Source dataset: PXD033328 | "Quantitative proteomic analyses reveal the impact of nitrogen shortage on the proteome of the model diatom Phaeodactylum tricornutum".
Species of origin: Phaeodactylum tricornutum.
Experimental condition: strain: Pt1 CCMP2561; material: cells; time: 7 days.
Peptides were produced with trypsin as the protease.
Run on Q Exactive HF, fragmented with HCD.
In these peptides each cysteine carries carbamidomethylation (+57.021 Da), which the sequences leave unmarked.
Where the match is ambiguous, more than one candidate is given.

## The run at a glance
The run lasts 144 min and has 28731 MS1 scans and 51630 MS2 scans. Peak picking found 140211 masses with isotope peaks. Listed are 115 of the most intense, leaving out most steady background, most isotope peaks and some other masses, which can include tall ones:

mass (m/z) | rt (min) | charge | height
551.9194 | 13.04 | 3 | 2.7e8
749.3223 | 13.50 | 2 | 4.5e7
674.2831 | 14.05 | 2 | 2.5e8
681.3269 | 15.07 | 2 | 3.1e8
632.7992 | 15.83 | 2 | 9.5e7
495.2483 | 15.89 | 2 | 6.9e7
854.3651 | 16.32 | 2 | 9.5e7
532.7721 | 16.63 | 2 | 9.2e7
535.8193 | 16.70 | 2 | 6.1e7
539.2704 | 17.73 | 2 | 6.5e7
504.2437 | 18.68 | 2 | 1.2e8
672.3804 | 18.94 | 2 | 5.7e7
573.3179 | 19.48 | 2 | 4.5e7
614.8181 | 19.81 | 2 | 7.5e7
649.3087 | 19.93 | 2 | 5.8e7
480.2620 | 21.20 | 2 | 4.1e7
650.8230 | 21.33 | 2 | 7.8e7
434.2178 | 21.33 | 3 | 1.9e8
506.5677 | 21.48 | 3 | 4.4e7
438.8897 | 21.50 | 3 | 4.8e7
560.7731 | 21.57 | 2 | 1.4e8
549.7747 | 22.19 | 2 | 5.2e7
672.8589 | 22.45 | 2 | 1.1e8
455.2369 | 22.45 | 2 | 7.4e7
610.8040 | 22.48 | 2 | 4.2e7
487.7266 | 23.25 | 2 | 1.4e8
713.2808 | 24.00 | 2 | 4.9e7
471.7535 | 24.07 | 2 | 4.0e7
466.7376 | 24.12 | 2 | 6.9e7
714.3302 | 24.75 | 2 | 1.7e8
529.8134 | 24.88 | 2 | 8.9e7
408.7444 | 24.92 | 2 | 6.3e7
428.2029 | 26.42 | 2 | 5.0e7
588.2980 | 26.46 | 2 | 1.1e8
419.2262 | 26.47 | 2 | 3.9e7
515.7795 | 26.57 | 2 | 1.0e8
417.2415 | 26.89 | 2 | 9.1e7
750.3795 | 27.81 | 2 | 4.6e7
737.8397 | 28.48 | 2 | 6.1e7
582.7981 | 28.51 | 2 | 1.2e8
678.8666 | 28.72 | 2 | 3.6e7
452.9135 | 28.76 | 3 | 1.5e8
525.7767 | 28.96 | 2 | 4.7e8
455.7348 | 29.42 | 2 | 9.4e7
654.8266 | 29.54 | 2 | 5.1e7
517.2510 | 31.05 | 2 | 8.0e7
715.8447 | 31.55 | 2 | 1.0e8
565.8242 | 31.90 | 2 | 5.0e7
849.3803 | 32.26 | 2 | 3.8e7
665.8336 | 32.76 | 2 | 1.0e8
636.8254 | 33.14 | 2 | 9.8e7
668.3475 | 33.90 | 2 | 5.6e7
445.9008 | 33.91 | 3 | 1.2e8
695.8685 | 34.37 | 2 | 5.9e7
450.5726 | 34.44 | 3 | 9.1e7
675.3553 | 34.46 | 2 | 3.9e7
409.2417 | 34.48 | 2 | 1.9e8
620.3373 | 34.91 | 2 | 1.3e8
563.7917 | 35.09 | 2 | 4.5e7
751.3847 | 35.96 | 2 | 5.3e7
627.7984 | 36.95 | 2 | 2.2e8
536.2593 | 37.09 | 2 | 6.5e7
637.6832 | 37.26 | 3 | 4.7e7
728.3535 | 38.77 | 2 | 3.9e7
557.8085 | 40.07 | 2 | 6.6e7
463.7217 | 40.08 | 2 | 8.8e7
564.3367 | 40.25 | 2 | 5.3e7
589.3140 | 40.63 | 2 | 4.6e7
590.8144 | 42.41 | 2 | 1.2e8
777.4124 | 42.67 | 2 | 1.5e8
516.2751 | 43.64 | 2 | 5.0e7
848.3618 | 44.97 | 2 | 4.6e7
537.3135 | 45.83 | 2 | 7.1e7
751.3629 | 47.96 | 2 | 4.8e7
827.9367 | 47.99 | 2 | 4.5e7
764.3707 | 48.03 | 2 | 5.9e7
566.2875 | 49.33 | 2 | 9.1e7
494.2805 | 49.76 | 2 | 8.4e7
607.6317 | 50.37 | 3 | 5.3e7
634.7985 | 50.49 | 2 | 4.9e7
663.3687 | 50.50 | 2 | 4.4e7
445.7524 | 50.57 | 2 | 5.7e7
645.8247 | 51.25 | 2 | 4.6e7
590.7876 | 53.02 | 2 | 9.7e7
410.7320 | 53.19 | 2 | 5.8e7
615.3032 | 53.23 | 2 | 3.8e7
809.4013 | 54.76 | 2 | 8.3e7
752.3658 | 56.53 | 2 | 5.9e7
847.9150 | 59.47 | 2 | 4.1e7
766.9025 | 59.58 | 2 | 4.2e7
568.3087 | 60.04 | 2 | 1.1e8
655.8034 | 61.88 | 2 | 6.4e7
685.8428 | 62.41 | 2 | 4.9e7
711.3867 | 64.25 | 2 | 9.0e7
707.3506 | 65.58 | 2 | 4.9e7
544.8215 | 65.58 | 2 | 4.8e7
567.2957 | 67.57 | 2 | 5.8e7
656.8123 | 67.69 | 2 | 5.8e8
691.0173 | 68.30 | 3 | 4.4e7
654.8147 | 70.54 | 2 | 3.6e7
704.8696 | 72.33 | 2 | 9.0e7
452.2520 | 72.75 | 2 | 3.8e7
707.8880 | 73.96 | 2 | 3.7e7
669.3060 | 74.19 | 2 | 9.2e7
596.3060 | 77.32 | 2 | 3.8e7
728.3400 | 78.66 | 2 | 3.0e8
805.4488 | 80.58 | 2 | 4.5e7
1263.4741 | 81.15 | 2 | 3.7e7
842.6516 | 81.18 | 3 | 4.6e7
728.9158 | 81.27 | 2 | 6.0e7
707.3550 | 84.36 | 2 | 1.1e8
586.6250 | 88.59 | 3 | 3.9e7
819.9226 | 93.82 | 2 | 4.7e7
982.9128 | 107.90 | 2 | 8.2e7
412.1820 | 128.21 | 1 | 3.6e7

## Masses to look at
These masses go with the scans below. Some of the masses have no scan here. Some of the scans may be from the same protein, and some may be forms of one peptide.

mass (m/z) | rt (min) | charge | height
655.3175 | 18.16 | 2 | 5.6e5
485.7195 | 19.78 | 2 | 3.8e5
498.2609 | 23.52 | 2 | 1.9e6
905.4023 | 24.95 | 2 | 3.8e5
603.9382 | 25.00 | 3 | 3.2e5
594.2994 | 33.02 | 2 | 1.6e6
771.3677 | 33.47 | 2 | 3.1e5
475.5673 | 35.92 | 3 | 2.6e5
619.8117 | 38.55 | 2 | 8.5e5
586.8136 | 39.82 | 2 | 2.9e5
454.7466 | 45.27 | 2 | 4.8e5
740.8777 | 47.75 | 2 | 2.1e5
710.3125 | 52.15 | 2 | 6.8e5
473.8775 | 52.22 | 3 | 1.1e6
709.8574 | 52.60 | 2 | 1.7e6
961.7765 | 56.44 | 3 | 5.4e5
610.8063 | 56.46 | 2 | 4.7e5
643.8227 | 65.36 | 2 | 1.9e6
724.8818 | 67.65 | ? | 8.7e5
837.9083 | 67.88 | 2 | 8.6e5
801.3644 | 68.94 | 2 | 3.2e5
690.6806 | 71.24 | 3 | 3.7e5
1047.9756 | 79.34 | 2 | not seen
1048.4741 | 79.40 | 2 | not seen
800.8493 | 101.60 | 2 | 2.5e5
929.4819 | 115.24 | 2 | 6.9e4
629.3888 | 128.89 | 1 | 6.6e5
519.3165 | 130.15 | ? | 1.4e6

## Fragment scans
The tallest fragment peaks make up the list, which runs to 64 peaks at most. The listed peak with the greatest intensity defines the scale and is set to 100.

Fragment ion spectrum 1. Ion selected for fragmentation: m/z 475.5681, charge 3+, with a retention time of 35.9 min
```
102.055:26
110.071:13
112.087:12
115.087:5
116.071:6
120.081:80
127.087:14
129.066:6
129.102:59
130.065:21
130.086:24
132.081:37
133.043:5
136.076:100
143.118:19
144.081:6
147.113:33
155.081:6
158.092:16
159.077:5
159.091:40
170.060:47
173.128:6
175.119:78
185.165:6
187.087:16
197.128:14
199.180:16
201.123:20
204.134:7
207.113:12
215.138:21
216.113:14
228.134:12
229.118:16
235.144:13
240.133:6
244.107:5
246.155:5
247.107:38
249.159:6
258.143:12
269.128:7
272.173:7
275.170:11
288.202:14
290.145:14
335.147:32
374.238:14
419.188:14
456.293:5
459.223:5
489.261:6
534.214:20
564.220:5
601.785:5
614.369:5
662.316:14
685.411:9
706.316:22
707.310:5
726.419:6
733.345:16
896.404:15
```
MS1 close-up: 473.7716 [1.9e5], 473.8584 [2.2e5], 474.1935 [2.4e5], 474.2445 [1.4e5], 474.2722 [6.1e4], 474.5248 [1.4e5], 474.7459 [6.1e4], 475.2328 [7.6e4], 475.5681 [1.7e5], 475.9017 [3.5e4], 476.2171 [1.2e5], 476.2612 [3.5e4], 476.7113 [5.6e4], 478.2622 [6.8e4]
Interpretation: WVELYAKDEDR at M+1
Assignment confidence: high, 99%
Protein: Cytochrome c peroxidase, mitochondrial (PTTT1_LOCUS30244, A0A8J9S9V9)
Fragment ions:
- 136.076: imm Y
- 175.119: y1
- 159.091: imm W
- 102.055: imm E
- 534.214: y4
- 733.345: y6
- 158.092: y1-NH3
- 896.404: y7
- 290.145: y2
- 419.188: y3
- 112.087: imm R-NH3

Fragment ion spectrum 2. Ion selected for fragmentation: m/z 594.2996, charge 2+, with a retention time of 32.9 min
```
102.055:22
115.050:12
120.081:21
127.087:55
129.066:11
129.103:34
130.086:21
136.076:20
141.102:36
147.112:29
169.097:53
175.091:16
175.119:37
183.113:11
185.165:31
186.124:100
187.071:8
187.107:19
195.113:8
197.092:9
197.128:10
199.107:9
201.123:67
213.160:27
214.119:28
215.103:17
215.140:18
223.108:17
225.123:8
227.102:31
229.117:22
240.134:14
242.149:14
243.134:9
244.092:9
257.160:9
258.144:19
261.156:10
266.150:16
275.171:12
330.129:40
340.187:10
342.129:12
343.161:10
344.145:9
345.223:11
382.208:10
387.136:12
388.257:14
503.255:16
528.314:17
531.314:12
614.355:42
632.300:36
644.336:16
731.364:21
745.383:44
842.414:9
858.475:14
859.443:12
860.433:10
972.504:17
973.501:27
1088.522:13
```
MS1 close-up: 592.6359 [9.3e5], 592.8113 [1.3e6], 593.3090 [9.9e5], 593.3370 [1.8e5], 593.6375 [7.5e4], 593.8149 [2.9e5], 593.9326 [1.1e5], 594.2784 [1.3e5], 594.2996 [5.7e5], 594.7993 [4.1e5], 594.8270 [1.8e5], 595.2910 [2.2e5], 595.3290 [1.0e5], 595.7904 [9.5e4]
Interpretation: VDDLLEEQAR
Assignment confidence: high, 99%
Protein: Uncharacterized protein (PHATRDRAFT_48198, B7G6B4)
Fragment ions:
- 745.383: y6
- 330.129: b3
- 175.119: y1
- 632.300: y5
- 973.501: y8
- 102.055: imm E
- 187.107: a2
- 215.103: b2
- 503.255: y4
- 858.475: y7
- 1088.522: y9
- 344.145: int DDL
- 197.092: b2-H2O

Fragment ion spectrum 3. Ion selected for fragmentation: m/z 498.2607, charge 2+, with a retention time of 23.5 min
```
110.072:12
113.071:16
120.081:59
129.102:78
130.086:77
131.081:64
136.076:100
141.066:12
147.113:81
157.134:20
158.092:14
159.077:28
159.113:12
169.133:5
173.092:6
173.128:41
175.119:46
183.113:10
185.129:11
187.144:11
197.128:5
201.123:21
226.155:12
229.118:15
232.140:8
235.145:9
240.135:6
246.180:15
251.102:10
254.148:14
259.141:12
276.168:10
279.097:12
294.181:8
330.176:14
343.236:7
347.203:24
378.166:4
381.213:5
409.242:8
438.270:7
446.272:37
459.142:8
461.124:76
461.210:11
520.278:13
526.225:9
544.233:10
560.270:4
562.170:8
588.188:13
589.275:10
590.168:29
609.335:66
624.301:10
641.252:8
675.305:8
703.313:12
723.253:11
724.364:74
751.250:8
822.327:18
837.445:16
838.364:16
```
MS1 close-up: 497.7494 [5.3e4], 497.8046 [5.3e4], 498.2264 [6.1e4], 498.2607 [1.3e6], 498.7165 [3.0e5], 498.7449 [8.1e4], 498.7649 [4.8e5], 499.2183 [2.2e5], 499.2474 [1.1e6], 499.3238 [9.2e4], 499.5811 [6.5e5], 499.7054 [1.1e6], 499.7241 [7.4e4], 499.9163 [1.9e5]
Interpretation: GTIDYVATR
Assignment confidence: high, 99%
Protein: Uncharacterized protein (PHATRDRAFT_48198, B7G6B4)
Fragment ions:
- 136.076: imm Y
- 724.364: y6
- 609.335: y5
- 131.081: a2
- 175.119: y1
- 446.272: y4
- 159.077: b2
- 347.203: y3
- 837.445: y7
- 254.148: b3-H2O
- 158.092: y1-NH3
- 330.176: y3-NH3
- 141.066: b2-H2O
- 259.141: y2-NH3
- 276.168: y2
- 378.166: int DYV

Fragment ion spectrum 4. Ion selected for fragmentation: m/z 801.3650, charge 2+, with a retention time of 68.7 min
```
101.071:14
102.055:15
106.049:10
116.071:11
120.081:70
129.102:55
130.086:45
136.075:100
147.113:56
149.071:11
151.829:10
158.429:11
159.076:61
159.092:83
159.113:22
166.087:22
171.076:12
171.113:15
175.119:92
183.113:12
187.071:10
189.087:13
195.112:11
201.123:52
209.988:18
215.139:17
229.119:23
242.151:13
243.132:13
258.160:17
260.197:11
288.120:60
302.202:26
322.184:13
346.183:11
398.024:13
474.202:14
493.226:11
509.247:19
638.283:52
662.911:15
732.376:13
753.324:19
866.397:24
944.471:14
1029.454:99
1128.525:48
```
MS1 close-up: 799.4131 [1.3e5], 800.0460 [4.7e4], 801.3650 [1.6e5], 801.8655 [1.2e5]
Interpretation: TGEWVYLDEYGNR
Assignment confidence: high, 99%
Protein: Uncharacterized protein (PHATRDRAFT_47473, B7G3H6)
Fragment ions:
- 136.075: imm Y
- 1029.454: y8
- 175.119: y1
- 159.092: imm W
- 159.076: b2
- 288.120: b3
- 638.283: y5
- 201.123: int LD-CO
- 1128.525: y9
- 866.397: y7
- 229.119: int LD
- 753.324: y6
- 509.247: y4
- 102.055: imm E
- 474.202: b4
- 346.183: y3
- 187.071: int GE

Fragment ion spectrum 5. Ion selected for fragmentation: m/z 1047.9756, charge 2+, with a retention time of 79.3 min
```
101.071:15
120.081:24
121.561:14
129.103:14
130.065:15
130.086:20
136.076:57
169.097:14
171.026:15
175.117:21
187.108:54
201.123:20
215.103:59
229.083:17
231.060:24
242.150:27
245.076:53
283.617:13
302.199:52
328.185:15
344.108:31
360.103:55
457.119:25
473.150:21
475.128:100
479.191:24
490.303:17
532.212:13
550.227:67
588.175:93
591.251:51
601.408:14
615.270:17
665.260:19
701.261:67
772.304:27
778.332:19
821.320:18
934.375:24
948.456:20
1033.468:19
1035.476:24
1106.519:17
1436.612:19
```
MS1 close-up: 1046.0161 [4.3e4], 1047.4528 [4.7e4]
Interpretation: DVIQSDGCLASGLLDAGCDK at M+1
Assignment confidence: fairly high, 85%
Next best: other, very low, 15%
Protein: Bifunctional phosphoribosyl-ATP pyrophosphohydrolase/phosphoribosyl-AMP cyclohydrolase (PRA-PH, A0A6G8D836)
Fragment ions:
- 550.227: y5
- 215.103: b2
- 187.108: a2
- 479.191: y4
- 1035.476: y10
- 948.456: y9
- 130.086: y1-NH3
- 665.260: y6
- 778.332: y7
- 1106.519: y11
- 101.071: imm Q
- 328.185: b3
- 129.103: y1-H2O
- 532.212: y5-H2O

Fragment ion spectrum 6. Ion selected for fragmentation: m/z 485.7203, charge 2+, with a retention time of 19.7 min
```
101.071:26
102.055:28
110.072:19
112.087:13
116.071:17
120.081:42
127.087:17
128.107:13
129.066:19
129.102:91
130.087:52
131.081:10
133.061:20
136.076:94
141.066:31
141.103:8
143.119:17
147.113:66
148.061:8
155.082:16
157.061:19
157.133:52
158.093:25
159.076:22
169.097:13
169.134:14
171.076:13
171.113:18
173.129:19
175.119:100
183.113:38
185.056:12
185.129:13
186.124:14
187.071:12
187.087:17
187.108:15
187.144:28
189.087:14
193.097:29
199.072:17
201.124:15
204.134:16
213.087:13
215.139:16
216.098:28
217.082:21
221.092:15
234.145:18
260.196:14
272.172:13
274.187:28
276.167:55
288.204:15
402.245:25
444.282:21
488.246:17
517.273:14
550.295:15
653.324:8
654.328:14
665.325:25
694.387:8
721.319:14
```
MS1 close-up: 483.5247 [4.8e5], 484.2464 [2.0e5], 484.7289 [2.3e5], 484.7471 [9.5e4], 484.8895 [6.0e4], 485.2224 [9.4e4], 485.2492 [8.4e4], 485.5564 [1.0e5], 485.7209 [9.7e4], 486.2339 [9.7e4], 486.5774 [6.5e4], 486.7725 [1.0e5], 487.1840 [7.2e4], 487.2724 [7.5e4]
Interpretation: TGM(+15.99)DEVFR
Assignment confidence: high, 98%
Protein: ATP-dependent Clp protease proteolytic subunit (PTTT1_LOCUS11971, A0A8J9X0L0)
Fragment ions:
- 175.119: y1
- 120.081: imm F
- 141.066: b2-H2O
- 102.055: imm E
- 665.325: y5
- 158.093: y1-NH3
- 159.076: b2
- 550.295: y4
- 112.087: imm R-NH3
- 131.081: a2

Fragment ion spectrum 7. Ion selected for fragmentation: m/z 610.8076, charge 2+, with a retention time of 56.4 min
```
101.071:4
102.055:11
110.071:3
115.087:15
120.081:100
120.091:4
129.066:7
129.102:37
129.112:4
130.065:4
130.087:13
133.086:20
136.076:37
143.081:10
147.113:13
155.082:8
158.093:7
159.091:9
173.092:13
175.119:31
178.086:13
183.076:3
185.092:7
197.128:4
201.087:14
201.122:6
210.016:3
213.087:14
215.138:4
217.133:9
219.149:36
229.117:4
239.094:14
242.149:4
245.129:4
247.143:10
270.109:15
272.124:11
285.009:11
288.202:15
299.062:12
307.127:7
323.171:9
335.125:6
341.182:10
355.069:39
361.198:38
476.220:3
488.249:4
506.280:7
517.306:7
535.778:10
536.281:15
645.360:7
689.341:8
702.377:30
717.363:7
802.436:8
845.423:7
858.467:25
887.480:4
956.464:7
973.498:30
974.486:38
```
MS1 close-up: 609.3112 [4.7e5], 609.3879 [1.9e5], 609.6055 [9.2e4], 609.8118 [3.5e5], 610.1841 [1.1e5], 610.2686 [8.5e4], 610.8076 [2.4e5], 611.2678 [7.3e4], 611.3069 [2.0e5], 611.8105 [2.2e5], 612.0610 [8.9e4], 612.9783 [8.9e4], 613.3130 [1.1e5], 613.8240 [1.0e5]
Interpretation: FVEQLQDWR
Assignment confidence: high, 99%
Protein: Uncharacterized protein (PHATRDRAFT_48198, B7G6B4)
Fragment ions:
- 120.081: imm F
- 361.198: y2
- 219.149: a2
- 175.119: y1
- 102.055: imm E
- 247.143: b2
- 159.091: imm W
- 845.423: y6
- 717.363: y5
- 158.093: y1-NH3
- 956.464: y7-H2O
- 101.071: imm Q
- 129.112: imm R
- 476.220: y3

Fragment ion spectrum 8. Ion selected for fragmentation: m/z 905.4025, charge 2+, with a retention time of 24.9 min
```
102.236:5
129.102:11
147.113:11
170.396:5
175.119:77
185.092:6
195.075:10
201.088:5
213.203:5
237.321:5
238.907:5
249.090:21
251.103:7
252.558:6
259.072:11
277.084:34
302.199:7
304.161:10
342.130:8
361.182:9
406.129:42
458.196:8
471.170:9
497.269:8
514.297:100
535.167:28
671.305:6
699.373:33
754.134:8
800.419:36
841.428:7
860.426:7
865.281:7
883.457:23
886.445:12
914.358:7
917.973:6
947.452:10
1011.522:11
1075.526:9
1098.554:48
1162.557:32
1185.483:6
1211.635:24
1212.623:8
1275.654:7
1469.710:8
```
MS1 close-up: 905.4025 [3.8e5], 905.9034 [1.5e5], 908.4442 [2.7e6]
Interpretation: M(+15.99)EEELSQM(+15.99)TGQPLER
Assignment confidence: high, 99%
Protein: ATP-dependent Clp protease proteolytic subunit (PTTT1_LOCUS11971, A0A8J9X0L0)
Fragment ions:
- 514.297: y4
- 175.119: y1
- 1098.554: y10-CH4SO
- 406.129: b3
- 800.419: y7
- 277.084: b2
- 699.373: y6
- 1162.557: y10
- 535.167: b4
- 1211.635: y11-CH4SO
- 883.457: y8-CH4SO
- 249.090: a2
- 1011.522: y9-CH4SO
- 259.072: b2-H2O
- 304.161: y2
- 947.452: y8
- 1075.526: y9
- 471.170: b4-CH4SO
- 342.130: b3-CH4SO
- 497.269: y4-NH3
- 1275.654: y11

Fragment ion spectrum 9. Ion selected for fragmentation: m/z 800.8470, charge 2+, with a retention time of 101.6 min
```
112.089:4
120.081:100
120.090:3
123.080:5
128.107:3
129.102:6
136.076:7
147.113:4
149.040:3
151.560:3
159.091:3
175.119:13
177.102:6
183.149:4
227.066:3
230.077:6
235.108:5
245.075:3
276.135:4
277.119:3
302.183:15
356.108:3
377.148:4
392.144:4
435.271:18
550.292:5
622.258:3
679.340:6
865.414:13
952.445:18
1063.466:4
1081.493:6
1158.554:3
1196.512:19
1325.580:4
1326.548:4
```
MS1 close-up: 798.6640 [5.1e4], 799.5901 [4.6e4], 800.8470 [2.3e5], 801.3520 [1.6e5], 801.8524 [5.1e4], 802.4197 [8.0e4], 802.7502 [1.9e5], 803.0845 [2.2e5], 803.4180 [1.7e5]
Interpretation: AGFEDESWEDFLR
Assignment confidence: high, 99%
Protein: Uncharacterized protein (PTTT1_LOCUS41248, A0A8J9X768)
Fragment ions:
- 120.081: imm F
- 1196.512: y9
- 435.271: y3
- 952.445: y7
- 865.414: y6
- 175.119: y1
- 679.340: y5
- 1081.493: y8
- 550.292: y4
- 392.144: int FED
- 1325.580: y10
- 1063.466: y8-H2O
- 276.135: b3
- 245.075: int ED
- 277.119: int FE
- 227.066: int ED-H2O
- 159.091: imm W

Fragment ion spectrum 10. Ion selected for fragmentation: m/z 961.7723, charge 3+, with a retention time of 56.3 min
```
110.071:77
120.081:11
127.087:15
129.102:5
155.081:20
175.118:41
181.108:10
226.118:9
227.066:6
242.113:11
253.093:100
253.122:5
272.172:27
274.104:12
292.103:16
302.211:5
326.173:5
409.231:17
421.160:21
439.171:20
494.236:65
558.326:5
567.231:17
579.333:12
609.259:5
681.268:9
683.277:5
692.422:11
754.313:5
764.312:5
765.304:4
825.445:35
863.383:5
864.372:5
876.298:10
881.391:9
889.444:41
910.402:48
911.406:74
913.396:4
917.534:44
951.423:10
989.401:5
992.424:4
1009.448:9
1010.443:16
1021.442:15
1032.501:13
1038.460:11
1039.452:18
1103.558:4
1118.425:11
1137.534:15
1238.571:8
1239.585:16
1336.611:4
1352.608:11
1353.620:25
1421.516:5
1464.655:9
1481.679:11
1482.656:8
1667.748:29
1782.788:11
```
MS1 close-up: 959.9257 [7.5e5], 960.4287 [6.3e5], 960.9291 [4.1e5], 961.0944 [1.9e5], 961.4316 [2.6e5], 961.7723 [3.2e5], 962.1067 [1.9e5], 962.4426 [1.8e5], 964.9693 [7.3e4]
Interpretation: GPLDTPN(+0.98)QGETFETESM(+15.99)DPQLAVHPR
Assignment confidence: medium, 75%
Next best: GPLDTPNQ(+0.98)GETFETESM(+15.99)DPQLAVHPR, very low, 10%
Protein: HMG box domain-containing protein (PTTT1_LOCUS34238, A0A8J9SAH8)
Fragment ions for the leading candidate:
- 110.071: imm H
- 917.534: y8
- 175.118: y1
- 272.172: y2
- 155.081: b2
- 409.231: y3
- 1010.443: b10
- 127.087: a2
- 579.333: y5
- 120.081: imm F
- 692.422: y6
- 881.391: b9
- 326.173: int PLD
- 864.372: b9-NH3
- 863.383: b9-H2O
- 992.424: b10-H2O

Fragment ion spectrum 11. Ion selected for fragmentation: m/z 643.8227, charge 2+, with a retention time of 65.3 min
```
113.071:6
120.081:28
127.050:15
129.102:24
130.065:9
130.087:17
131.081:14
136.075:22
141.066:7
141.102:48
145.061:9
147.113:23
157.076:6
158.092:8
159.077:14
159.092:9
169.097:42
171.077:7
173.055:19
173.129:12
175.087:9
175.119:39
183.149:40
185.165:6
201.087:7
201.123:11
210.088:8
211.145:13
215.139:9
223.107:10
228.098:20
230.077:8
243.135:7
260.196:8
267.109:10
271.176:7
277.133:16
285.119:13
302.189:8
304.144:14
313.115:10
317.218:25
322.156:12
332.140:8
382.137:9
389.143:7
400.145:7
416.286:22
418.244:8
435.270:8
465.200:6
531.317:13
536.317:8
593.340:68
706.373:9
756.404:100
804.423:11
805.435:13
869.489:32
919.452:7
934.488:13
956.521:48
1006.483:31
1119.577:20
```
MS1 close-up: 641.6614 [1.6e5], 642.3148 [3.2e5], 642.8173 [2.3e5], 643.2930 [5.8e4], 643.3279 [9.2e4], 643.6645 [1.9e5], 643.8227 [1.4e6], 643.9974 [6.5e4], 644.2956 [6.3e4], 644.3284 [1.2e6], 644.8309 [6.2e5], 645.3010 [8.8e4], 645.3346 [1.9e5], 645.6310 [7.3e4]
Interpretation: GDGTSLYGTFIR
Assignment confidence: high, 99%
Protein: Cytochrome c peroxidase, mitochondrial (PTTT1_LOCUS30244, A0A8J9S9V9)
Fragment ions:
- 756.404: y6
- 593.340: y5
- 956.521: y8
- 175.119: y1
- 869.489: y7
- 120.081: imm F
- 136.075: imm Y
- 173.055: b2
- 313.115: b4-H2O
- 145.061: a2
- 418.244: y3-NH3
- 230.077: b3
- 536.317: y4
- 435.270: y3
- 158.092: y1-NH3
- 400.145: b5-H2O
- 271.176: y2-NH3

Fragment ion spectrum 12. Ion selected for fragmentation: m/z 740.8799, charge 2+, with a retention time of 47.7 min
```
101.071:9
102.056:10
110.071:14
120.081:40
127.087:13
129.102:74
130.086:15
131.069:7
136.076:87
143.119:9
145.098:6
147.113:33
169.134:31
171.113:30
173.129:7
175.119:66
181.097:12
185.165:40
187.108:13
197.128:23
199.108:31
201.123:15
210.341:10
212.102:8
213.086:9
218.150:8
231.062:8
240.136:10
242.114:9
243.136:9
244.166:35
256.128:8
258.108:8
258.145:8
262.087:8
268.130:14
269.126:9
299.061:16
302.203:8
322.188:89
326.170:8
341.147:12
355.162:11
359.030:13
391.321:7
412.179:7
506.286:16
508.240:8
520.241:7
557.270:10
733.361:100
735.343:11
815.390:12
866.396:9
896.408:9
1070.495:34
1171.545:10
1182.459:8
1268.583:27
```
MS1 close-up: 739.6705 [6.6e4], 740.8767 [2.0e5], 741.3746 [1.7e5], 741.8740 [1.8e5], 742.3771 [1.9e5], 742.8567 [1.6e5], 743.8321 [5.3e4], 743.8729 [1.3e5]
Interpretation: IVPTSSYPGAADFR
Assignment confidence: medium, 70%
Next best: other, very low, 30%
Protein: Bifunctional phosphoribosyl-ATP pyrophosphohydrolase/phosphoribosyl-AMP cyclohydrolase (PRA-PH, A0A6G8D836), if the peptide is right
Fragment ions:
- 733.361: y7
- 322.188: y2
- 136.076: imm Y
- 175.119: y1
- 120.081: imm F
- 185.165: a2
- 1070.495: y10
- 199.108: int PT
- 169.134: int VP-CO
- 171.113: int PT-CO
- 1268.583: y12
- 197.128: int VP
- 181.097: int PT-H2O
- 1171.545: y11
- 896.408: y8
- 258.108: int AAD

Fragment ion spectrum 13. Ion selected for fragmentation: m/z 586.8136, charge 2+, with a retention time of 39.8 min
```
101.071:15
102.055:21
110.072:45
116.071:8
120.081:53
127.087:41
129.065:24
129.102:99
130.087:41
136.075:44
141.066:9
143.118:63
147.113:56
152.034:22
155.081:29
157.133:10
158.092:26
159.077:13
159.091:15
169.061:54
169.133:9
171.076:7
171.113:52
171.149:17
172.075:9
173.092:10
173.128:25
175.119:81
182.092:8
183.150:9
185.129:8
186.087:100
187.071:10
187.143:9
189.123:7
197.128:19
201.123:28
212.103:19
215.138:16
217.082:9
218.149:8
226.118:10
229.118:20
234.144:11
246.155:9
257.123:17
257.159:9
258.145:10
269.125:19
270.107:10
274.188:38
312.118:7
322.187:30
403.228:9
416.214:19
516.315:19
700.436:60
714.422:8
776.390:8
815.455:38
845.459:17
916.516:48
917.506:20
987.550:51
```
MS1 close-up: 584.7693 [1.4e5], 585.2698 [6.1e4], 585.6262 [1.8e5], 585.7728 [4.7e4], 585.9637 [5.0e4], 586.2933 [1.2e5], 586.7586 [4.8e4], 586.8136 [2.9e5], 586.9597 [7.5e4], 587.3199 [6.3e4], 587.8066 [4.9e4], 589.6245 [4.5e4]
Interpretation: GQATDIALEVR
Assignment confidence: fairly high, 90%
Protein: ATP-dependent Clp protease proteolytic subunit (PTTT1_LOCUS11971, A0A8J9X0L0)
Fragment ions:
- 186.087: b2
- 175.119: y1
- 700.436: y6
- 169.061: b2-NH3
- 987.550: y9
- 916.516: y8
- 815.455: y7
- 274.188: y2
- 158.092: a2
- 102.055: imm E
- 516.315: y4
- 257.123: b3
- 101.071: imm Q
- 403.228: y3
- 257.159: y2-NH3

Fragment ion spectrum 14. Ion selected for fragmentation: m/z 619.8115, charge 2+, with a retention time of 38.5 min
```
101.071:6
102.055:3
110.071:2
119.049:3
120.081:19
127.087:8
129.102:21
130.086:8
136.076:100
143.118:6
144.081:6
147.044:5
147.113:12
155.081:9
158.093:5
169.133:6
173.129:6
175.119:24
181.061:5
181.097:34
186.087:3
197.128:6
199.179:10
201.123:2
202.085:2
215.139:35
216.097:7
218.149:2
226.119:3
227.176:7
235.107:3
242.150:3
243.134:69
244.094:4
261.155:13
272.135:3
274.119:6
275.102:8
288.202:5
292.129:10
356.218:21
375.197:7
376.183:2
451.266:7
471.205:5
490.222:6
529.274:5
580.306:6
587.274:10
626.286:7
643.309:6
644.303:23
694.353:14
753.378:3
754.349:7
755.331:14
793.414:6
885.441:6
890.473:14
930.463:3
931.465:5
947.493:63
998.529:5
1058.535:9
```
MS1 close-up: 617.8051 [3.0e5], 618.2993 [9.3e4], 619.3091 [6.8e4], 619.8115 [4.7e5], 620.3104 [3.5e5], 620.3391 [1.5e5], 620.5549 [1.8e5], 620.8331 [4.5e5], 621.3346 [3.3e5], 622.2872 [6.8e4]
Interpretation: YQGPVNEYIR
Assignment confidence: high, 99%
Protein: Uncharacterized protein (PHATRDRAFT_48198, B7G6B4)
Fragment ions:
- 136.076: imm Y
- 947.493: y8
- 175.119: y1
- 694.353: y5
- 890.473: y7
- 292.129: b2
- 275.102: b2-NH3
- 451.266: y3
- 580.306: y4
- 101.071: imm Q
- 793.414: y6
- 274.119: b2-H2O
- 529.274: y9-H2O^2+
- 158.093: y1-NH3
- 288.202: y2
- 930.463: y8-NH3
- 102.055: imm E

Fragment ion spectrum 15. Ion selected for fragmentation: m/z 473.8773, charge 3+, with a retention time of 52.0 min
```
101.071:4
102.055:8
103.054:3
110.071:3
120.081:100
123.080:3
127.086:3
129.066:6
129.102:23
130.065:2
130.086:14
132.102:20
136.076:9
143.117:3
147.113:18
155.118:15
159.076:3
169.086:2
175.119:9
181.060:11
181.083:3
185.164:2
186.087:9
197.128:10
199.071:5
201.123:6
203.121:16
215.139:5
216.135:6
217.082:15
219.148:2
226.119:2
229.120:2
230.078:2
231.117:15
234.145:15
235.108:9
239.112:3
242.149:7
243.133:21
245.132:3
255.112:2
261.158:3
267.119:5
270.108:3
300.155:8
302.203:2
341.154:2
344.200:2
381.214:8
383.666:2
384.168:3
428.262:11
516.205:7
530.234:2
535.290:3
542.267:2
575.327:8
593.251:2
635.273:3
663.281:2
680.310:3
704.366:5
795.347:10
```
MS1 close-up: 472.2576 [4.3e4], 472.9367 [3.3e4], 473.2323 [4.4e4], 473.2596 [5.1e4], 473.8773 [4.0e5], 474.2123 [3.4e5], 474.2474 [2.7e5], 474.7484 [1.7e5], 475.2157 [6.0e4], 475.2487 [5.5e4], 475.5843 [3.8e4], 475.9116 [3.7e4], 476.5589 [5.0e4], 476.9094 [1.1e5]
Interpretation: DEDRFFNDFSK
Assignment confidence: high, 99%
Protein: Cytochrome c peroxidase, mitochondrial (PTTT1_LOCUS30244, A0A8J9S9V9)
Fragment ions:
- 120.081: imm F
- 129.102: y1-H2O
- 147.113: y1
- 234.145: y2
- 217.082: a2
- 130.086: y1-NH3
- 381.214: y3
- 102.055: imm E
- 516.205: b4
- 216.135: y2-H2O
- 593.251: y5-NH3

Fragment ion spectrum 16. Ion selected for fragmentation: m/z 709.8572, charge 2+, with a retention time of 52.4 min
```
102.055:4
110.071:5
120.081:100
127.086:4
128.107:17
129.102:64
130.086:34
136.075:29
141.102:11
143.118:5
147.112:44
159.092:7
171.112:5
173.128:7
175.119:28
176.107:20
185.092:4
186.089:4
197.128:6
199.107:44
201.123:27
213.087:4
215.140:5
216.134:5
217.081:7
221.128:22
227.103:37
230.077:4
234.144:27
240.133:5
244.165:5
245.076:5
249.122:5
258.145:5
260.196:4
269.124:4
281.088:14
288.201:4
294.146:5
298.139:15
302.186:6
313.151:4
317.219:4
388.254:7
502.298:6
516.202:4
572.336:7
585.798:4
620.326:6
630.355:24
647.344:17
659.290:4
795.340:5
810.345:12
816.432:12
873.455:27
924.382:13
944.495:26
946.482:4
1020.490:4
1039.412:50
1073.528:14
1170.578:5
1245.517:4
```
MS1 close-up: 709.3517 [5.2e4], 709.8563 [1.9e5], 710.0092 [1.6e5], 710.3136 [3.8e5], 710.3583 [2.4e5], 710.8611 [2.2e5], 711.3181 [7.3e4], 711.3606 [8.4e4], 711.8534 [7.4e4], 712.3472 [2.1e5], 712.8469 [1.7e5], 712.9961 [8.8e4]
Interpretation: FTPEAGWGANAGLK
Assignment confidence: high, 99%
Protein: Cytochrome c peroxidase, mitochondrial (PTTT1_LOCUS30244, A0A8J9S9V9)
Fragment ions:
- 120.081: imm F
- 129.102: y1-H2O
- 147.112: y1
- 130.086: y1-NH3
- 873.455: y9
- 944.495: y10
- 630.355: y7
- 221.128: a2
- 298.139: int PEA
- 1073.528: y11
- 816.432: y8
- 388.254: y4
- 159.092: imm W
- 502.298: y5
- 249.122: b2
- 1170.578: y12
- 102.055: imm E
- 585.798: y12^2+
- 260.196: y2
- 317.219: y3

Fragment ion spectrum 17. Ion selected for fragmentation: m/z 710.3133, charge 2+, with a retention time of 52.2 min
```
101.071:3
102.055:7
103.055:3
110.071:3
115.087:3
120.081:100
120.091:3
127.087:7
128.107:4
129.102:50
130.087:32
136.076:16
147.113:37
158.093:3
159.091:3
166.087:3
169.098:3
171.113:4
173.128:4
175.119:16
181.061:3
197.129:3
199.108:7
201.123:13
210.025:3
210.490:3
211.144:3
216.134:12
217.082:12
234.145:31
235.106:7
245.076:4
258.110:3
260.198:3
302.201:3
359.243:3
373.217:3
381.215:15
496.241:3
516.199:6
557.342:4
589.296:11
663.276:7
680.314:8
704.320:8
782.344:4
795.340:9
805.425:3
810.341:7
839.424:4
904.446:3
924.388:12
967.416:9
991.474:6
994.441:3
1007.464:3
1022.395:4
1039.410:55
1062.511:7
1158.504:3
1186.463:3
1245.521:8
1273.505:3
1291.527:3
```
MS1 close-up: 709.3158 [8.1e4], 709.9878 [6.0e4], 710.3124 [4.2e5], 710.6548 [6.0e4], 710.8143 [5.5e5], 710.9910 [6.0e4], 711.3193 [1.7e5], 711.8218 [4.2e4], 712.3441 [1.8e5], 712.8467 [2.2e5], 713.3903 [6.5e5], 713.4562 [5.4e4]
Same neutral mass as scan 15, at another charge and at about the same time. Shared peaks include scan 15's b4, y1, y2 and y3.
Interpretation: DEDRFFNDFSK
Assignment confidence: high, 99%
Protein: Cytochrome c peroxidase, mitochondrial (PTTT1_LOCUS30244, A0A8J9S9V9)
Fragment ions:
- 120.081: imm F
- 1039.410: b8
- 129.102: y1-H2O
- 147.113: y1
- 130.087: y1-NH3
- 234.145: y2
- 381.215: y3
- 924.388: b7
- 216.134: y2-H2O
- 217.082: a2
- 1245.521: a10
- 102.055: imm E
- 810.341: b6
- 235.106: int FS
- 663.276: b5
- 516.199: b4
- 782.344: a6
- 1022.395: b8-NH3
- 245.076: b2
- 1186.463: b9
- 496.241: y4
- 1273.505: b10
- 1158.504: y9-NH3

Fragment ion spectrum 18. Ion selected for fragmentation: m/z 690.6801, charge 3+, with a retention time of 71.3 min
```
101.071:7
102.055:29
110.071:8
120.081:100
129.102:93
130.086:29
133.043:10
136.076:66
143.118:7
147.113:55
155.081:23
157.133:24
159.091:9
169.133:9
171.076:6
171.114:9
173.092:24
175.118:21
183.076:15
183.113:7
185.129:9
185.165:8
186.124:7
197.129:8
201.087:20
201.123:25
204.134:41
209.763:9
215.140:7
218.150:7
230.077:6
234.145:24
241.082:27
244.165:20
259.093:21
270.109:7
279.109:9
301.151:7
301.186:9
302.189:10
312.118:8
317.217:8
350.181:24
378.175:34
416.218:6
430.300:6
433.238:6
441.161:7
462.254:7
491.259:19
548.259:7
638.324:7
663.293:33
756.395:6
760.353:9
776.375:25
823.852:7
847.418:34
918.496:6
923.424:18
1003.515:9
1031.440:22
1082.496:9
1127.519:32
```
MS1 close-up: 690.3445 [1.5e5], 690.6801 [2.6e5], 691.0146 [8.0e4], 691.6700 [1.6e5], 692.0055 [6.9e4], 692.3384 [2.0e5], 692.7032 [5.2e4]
Interpretation: EAEEVLAMQGHEVTDIIGK at M+1
Assignment confidence: fairly high, 90%
Protein: Uncharacterized protein (PHATRDRAFT_47473, B7G3H6)
Fragment ions:
- 129.102: y1-H2O
- 147.113: y1
- 204.134: y2
- 102.055: a1
- 130.086: y1-NH3
- 173.092: a2
- 201.087: b2
- 183.076: b2-H2O
- 317.217: y3
- 312.118: b3-H2O
- 110.071: imm H
- 186.124: y2-H2O
- 441.161: b4-H2O
- 101.071: imm Q
- 430.300: y4
- 756.395: y14^2+

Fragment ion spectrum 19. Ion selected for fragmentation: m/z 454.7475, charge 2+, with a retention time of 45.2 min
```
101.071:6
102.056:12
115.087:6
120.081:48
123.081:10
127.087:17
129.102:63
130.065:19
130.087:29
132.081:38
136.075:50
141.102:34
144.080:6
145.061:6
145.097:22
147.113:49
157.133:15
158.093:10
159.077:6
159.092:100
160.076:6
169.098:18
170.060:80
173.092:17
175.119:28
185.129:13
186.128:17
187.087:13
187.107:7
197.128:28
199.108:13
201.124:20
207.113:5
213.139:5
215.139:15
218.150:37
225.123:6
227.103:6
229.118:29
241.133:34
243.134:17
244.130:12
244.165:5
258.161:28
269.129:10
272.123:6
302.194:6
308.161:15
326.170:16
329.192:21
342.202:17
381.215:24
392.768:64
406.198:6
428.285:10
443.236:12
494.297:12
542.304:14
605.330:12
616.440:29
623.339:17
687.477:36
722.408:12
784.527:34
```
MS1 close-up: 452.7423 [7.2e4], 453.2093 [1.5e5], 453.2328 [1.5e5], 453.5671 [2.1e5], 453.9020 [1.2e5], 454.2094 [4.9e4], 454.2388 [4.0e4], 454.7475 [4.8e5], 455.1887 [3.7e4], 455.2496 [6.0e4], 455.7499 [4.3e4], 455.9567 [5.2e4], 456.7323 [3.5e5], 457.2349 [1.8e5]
Interpretation: WVELYAK
Assignment confidence: high, 99%
Protein: Cytochrome c peroxidase, mitochondrial (PTTT1_LOCUS30244, A0A8J9S9V9)
Fragment ions:
- 159.092: imm W
- 129.102: y1-H2O
- 136.075: imm Y
- 147.113: y1
- 218.150: y2
- 130.087: y1-NH3
- 258.161: a2
- 381.215: y3
- 201.124: y2-NH3
- 342.202: int VEL
- 623.339: y5
- 102.056: imm E
- 722.408: y6
- 494.297: y4
- 605.330: y5-H2O
- 406.198: int ELY

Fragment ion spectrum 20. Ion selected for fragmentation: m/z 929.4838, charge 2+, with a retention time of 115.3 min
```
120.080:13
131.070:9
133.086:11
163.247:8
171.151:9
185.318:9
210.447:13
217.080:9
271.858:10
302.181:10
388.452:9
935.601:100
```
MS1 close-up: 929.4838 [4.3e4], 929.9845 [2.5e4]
Interpretation: TDLEDSFDPPLVQILR
Assignment confidence: low, 60%
Next best: other, low, 40%
Protein: Ankyrin repeat protein (PHATRDRAFT_42800, B7FPL5), if the peptide is right
Fragment ions:
- 935.601: y8
- 120.080: imm F
- 217.080: b2

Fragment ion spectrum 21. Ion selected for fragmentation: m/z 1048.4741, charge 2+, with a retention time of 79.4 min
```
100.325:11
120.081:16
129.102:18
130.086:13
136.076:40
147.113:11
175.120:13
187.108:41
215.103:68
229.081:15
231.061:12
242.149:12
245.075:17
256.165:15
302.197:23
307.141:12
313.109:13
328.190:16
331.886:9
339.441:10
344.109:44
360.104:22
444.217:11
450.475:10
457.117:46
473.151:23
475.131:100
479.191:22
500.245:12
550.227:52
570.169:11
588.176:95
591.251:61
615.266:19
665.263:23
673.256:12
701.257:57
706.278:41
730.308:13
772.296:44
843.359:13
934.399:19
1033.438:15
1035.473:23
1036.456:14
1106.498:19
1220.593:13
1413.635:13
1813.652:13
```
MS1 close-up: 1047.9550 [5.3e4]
Interpretation: DVIQSDGCLASGLLDAGCDK at M+2
Assignment confidence: low, 55%
Next best: DVIQ(+0.98)SDGCLASGLLDAGCDK at M+1, very low, 35%
Deamidation and a 13C precursor both add about 1 Da.
Protein: Bifunctional phosphoribosyl-ATP pyrophosphohydrolase/phosphoribosyl-AMP cyclohydrolase (PRA-PH, A0A6G8D836)
Fragment ions for the leading candidate:
- 215.103: b2
- 550.227: y5
- 187.108: a2
- 1035.473: y10
- 665.263: y6
- 479.191: y4
- 1106.498: y11
- 129.102: y1-H2O
- 328.190: b3
- 130.086: y1-NH3
- 147.113: y1

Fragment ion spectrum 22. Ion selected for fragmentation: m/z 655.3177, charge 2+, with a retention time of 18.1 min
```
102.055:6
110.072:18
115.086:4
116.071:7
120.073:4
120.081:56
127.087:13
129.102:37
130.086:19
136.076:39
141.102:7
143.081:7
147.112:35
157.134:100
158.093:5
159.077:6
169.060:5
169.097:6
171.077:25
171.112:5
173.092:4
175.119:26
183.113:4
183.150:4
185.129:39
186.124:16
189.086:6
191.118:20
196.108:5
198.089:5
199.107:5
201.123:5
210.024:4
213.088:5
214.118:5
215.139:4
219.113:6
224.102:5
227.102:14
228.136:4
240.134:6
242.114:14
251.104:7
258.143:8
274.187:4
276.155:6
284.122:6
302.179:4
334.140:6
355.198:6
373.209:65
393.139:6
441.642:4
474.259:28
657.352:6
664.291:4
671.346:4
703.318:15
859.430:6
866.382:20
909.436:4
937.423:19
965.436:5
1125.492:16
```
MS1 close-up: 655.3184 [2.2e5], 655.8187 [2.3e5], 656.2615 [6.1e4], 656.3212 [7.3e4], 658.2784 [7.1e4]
Interpretation: ALSTAYNDTPEK
Assignment confidence: high, 99%
Protein: 3-oxoacyl-[acyl-carrier-protein] synthase (PTTT1_LOCUS48042, A0A8J9TXN3)
Fragment ions:
- 157.134: a2
- 373.209: b4
- 185.129: b2
- 136.076: imm Y
- 129.102: y1-H2O
- 147.112: y1
- 474.259: y4
- 171.077: int ST-H2O
- 866.382: y7
- 937.423: b9
- 130.086: y1-NH3
- 1125.492: y10
- 703.318: y6
- 227.102: int PE
- 258.143: y2-H2O
- 276.155: y2
- 189.086: int ST
- 355.198: b4-H2O
- 102.055: imm E
- 393.139: int YND
- 199.107: int TP
- 201.123: int LS
- 171.112: int TP-CO
- 173.092: int TA
- 183.113: int LS-H2O

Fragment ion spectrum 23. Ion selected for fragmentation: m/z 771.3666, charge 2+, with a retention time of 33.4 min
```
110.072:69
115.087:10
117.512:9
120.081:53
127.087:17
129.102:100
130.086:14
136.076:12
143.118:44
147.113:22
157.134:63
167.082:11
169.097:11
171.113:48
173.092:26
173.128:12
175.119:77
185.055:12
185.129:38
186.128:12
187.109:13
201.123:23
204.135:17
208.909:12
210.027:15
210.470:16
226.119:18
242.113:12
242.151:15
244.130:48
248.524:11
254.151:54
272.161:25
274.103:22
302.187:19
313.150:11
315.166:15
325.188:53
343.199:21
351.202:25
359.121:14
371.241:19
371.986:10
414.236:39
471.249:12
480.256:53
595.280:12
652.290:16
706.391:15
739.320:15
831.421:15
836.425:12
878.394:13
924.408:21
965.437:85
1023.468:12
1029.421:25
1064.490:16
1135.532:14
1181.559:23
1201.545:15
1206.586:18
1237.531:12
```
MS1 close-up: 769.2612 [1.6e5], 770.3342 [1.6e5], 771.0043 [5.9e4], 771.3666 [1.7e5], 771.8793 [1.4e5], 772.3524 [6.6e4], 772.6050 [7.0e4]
Interpretation: AVTAAVSAM(+15.99)EDTGFR
Assignment confidence: high, 99%
Protein: Uncharacterized protein (PHATRDRAFT_44712, B7FVD3)
Fragment ions:
- 965.437: y9-CH4SO
- 175.119: y1
- 254.151: b3-H2O
- 120.081: imm F
- 480.256: y4
- 325.188: b4-H2O
- 171.113: b2
- 244.130: int TAA
- 143.118: a2
- 414.236: b5
- 272.161: b3
- 1029.421: y9
- 274.103: int DTG
- 343.199: b4
- 226.119: int TAA-H2O
- 1206.586: y12-CH4SO
- 242.151: int AAV
- 595.280: y5

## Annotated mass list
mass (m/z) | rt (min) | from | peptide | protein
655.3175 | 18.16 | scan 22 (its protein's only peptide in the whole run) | ALSTAYNDTPEK | 3-oxoacyl-[acyl-carrier-protein] synthase (A0A8J9TXN3) (rests on one peptide)
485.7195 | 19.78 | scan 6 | TGM(+15.99)DEVFR | ATP-dependent Clp protease proteolytic subunit (A0A8J9X0L0)
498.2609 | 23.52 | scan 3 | GTIDYVATR | Uncharacterized protein (B7G6B4)
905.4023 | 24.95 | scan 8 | M(+15.99)EEELSQM(+15.99)TGQPLER | ATP-dependent Clp protease proteolytic subunit (A0A8J9X0L0)
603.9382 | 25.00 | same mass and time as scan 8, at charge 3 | M(+15.99)EEELSQM(+15.99)TGQPLER | ATP-dependent Clp protease proteolytic subunit (A0A8J9X0L0)
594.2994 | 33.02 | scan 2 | VDDLLEEQAR | Uncharacterized protein (B7G6B4)
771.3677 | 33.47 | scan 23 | AVTAAVSAM(+15.99)EDTGFR | Uncharacterized protein (B7FVD3)
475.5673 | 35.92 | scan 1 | WVELYAKDEDR at M+1 | Cytochrome c peroxidase, mitochondrial (A0A8J9S9V9)
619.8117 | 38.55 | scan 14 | YQGPVNEYIR | Uncharacterized protein (B7G6B4)
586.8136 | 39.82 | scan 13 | GQATDIALEVR | ATP-dependent Clp protease proteolytic subunit (A0A8J9X0L0)
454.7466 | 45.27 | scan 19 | WVELYAK | Cytochrome c peroxidase, mitochondrial (A0A8J9S9V9)
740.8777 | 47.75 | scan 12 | IVPTSSYPGAADFR (uncertain) | PRA-PH, if the peptide is right
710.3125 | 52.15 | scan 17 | DEDRFFNDFSK | Cytochrome c peroxidase, mitochondrial (A0A8J9S9V9)
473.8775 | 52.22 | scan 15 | DEDRFFNDFSK | Cytochrome c peroxidase, mitochondrial (A0A8J9S9V9)
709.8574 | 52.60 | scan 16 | FTPEAGWGANAGLK | Cytochrome c peroxidase, mitochondrial (A0A8J9S9V9)
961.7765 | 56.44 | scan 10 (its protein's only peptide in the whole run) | GPLDTPN(+0.98)QGETFETESM(+15.99)DPQLAVHPR (uncertain) | HMG box domain-containing protein (A0A8J9SAH8) (rests on one peptide)
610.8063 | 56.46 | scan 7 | FVEQLQDWR | Uncharacterized protein (B7G6B4)
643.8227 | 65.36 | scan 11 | GDGTSLYGTFIR | Cytochrome c peroxidase, mitochondrial (A0A8J9S9V9)
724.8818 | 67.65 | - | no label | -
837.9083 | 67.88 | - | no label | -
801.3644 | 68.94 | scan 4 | TGEWVYLDEYGNR | Uncharacterized protein (B7G3H6)
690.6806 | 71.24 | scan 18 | EAEEVLAMQGHEVTDIIGK at M+1 | Uncharacterized protein (B7G3H6)
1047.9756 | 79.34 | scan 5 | DVIQSDGCLASGLLDAGCDK at M+1 | PRA-PH
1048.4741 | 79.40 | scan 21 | DVIQSDGCLASGLLDAGCDK at M+2 (uncertain) | PRA-PH
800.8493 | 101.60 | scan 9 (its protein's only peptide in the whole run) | AGFEDESWEDFLR | Uncharacterized protein (A0A8J9X768) (rests on one peptide)
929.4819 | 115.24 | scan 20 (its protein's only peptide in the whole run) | TDLEDSFDPPLVQILR (uncertain) | Ankyrin repeat protein (B7FPL5), if the peptide is right (rests on one peptide)
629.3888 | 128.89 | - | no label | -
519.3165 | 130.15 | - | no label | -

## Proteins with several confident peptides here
- Scans 1, 11, 15, 16, 17 and 19: 5 peptides of Cytochrome c peroxidase, mitochondrial (PTTT1_LOCUS30244, A0A8J9S9V9). These scans cover residues 5-16, 41-54 and 227-244 of its 266 residues.
- Scans 2, 3, 7 and 14: 4 peptides of Uncharacterized protein (PHATRDRAFT_48198, B7G6B4). These scans cover residues 23-32, 195-204, 432-440 and 477-485 of its 681 residues.
- Scans 4 and 18: 2 peptides of Uncharacterized protein (PHATRDRAFT_47473, B7G3H6). These scans cover residues 117-135 and 164-176 of its 180 residues.
- Scans 6, 8 and 13: 3 peptides of ATP-dependent Clp protease proteolytic subunit (PTTT1_LOCUS11971, A0A8J9X0L0). These scans cover residues 119-137 and 146-160 of its 247 residues.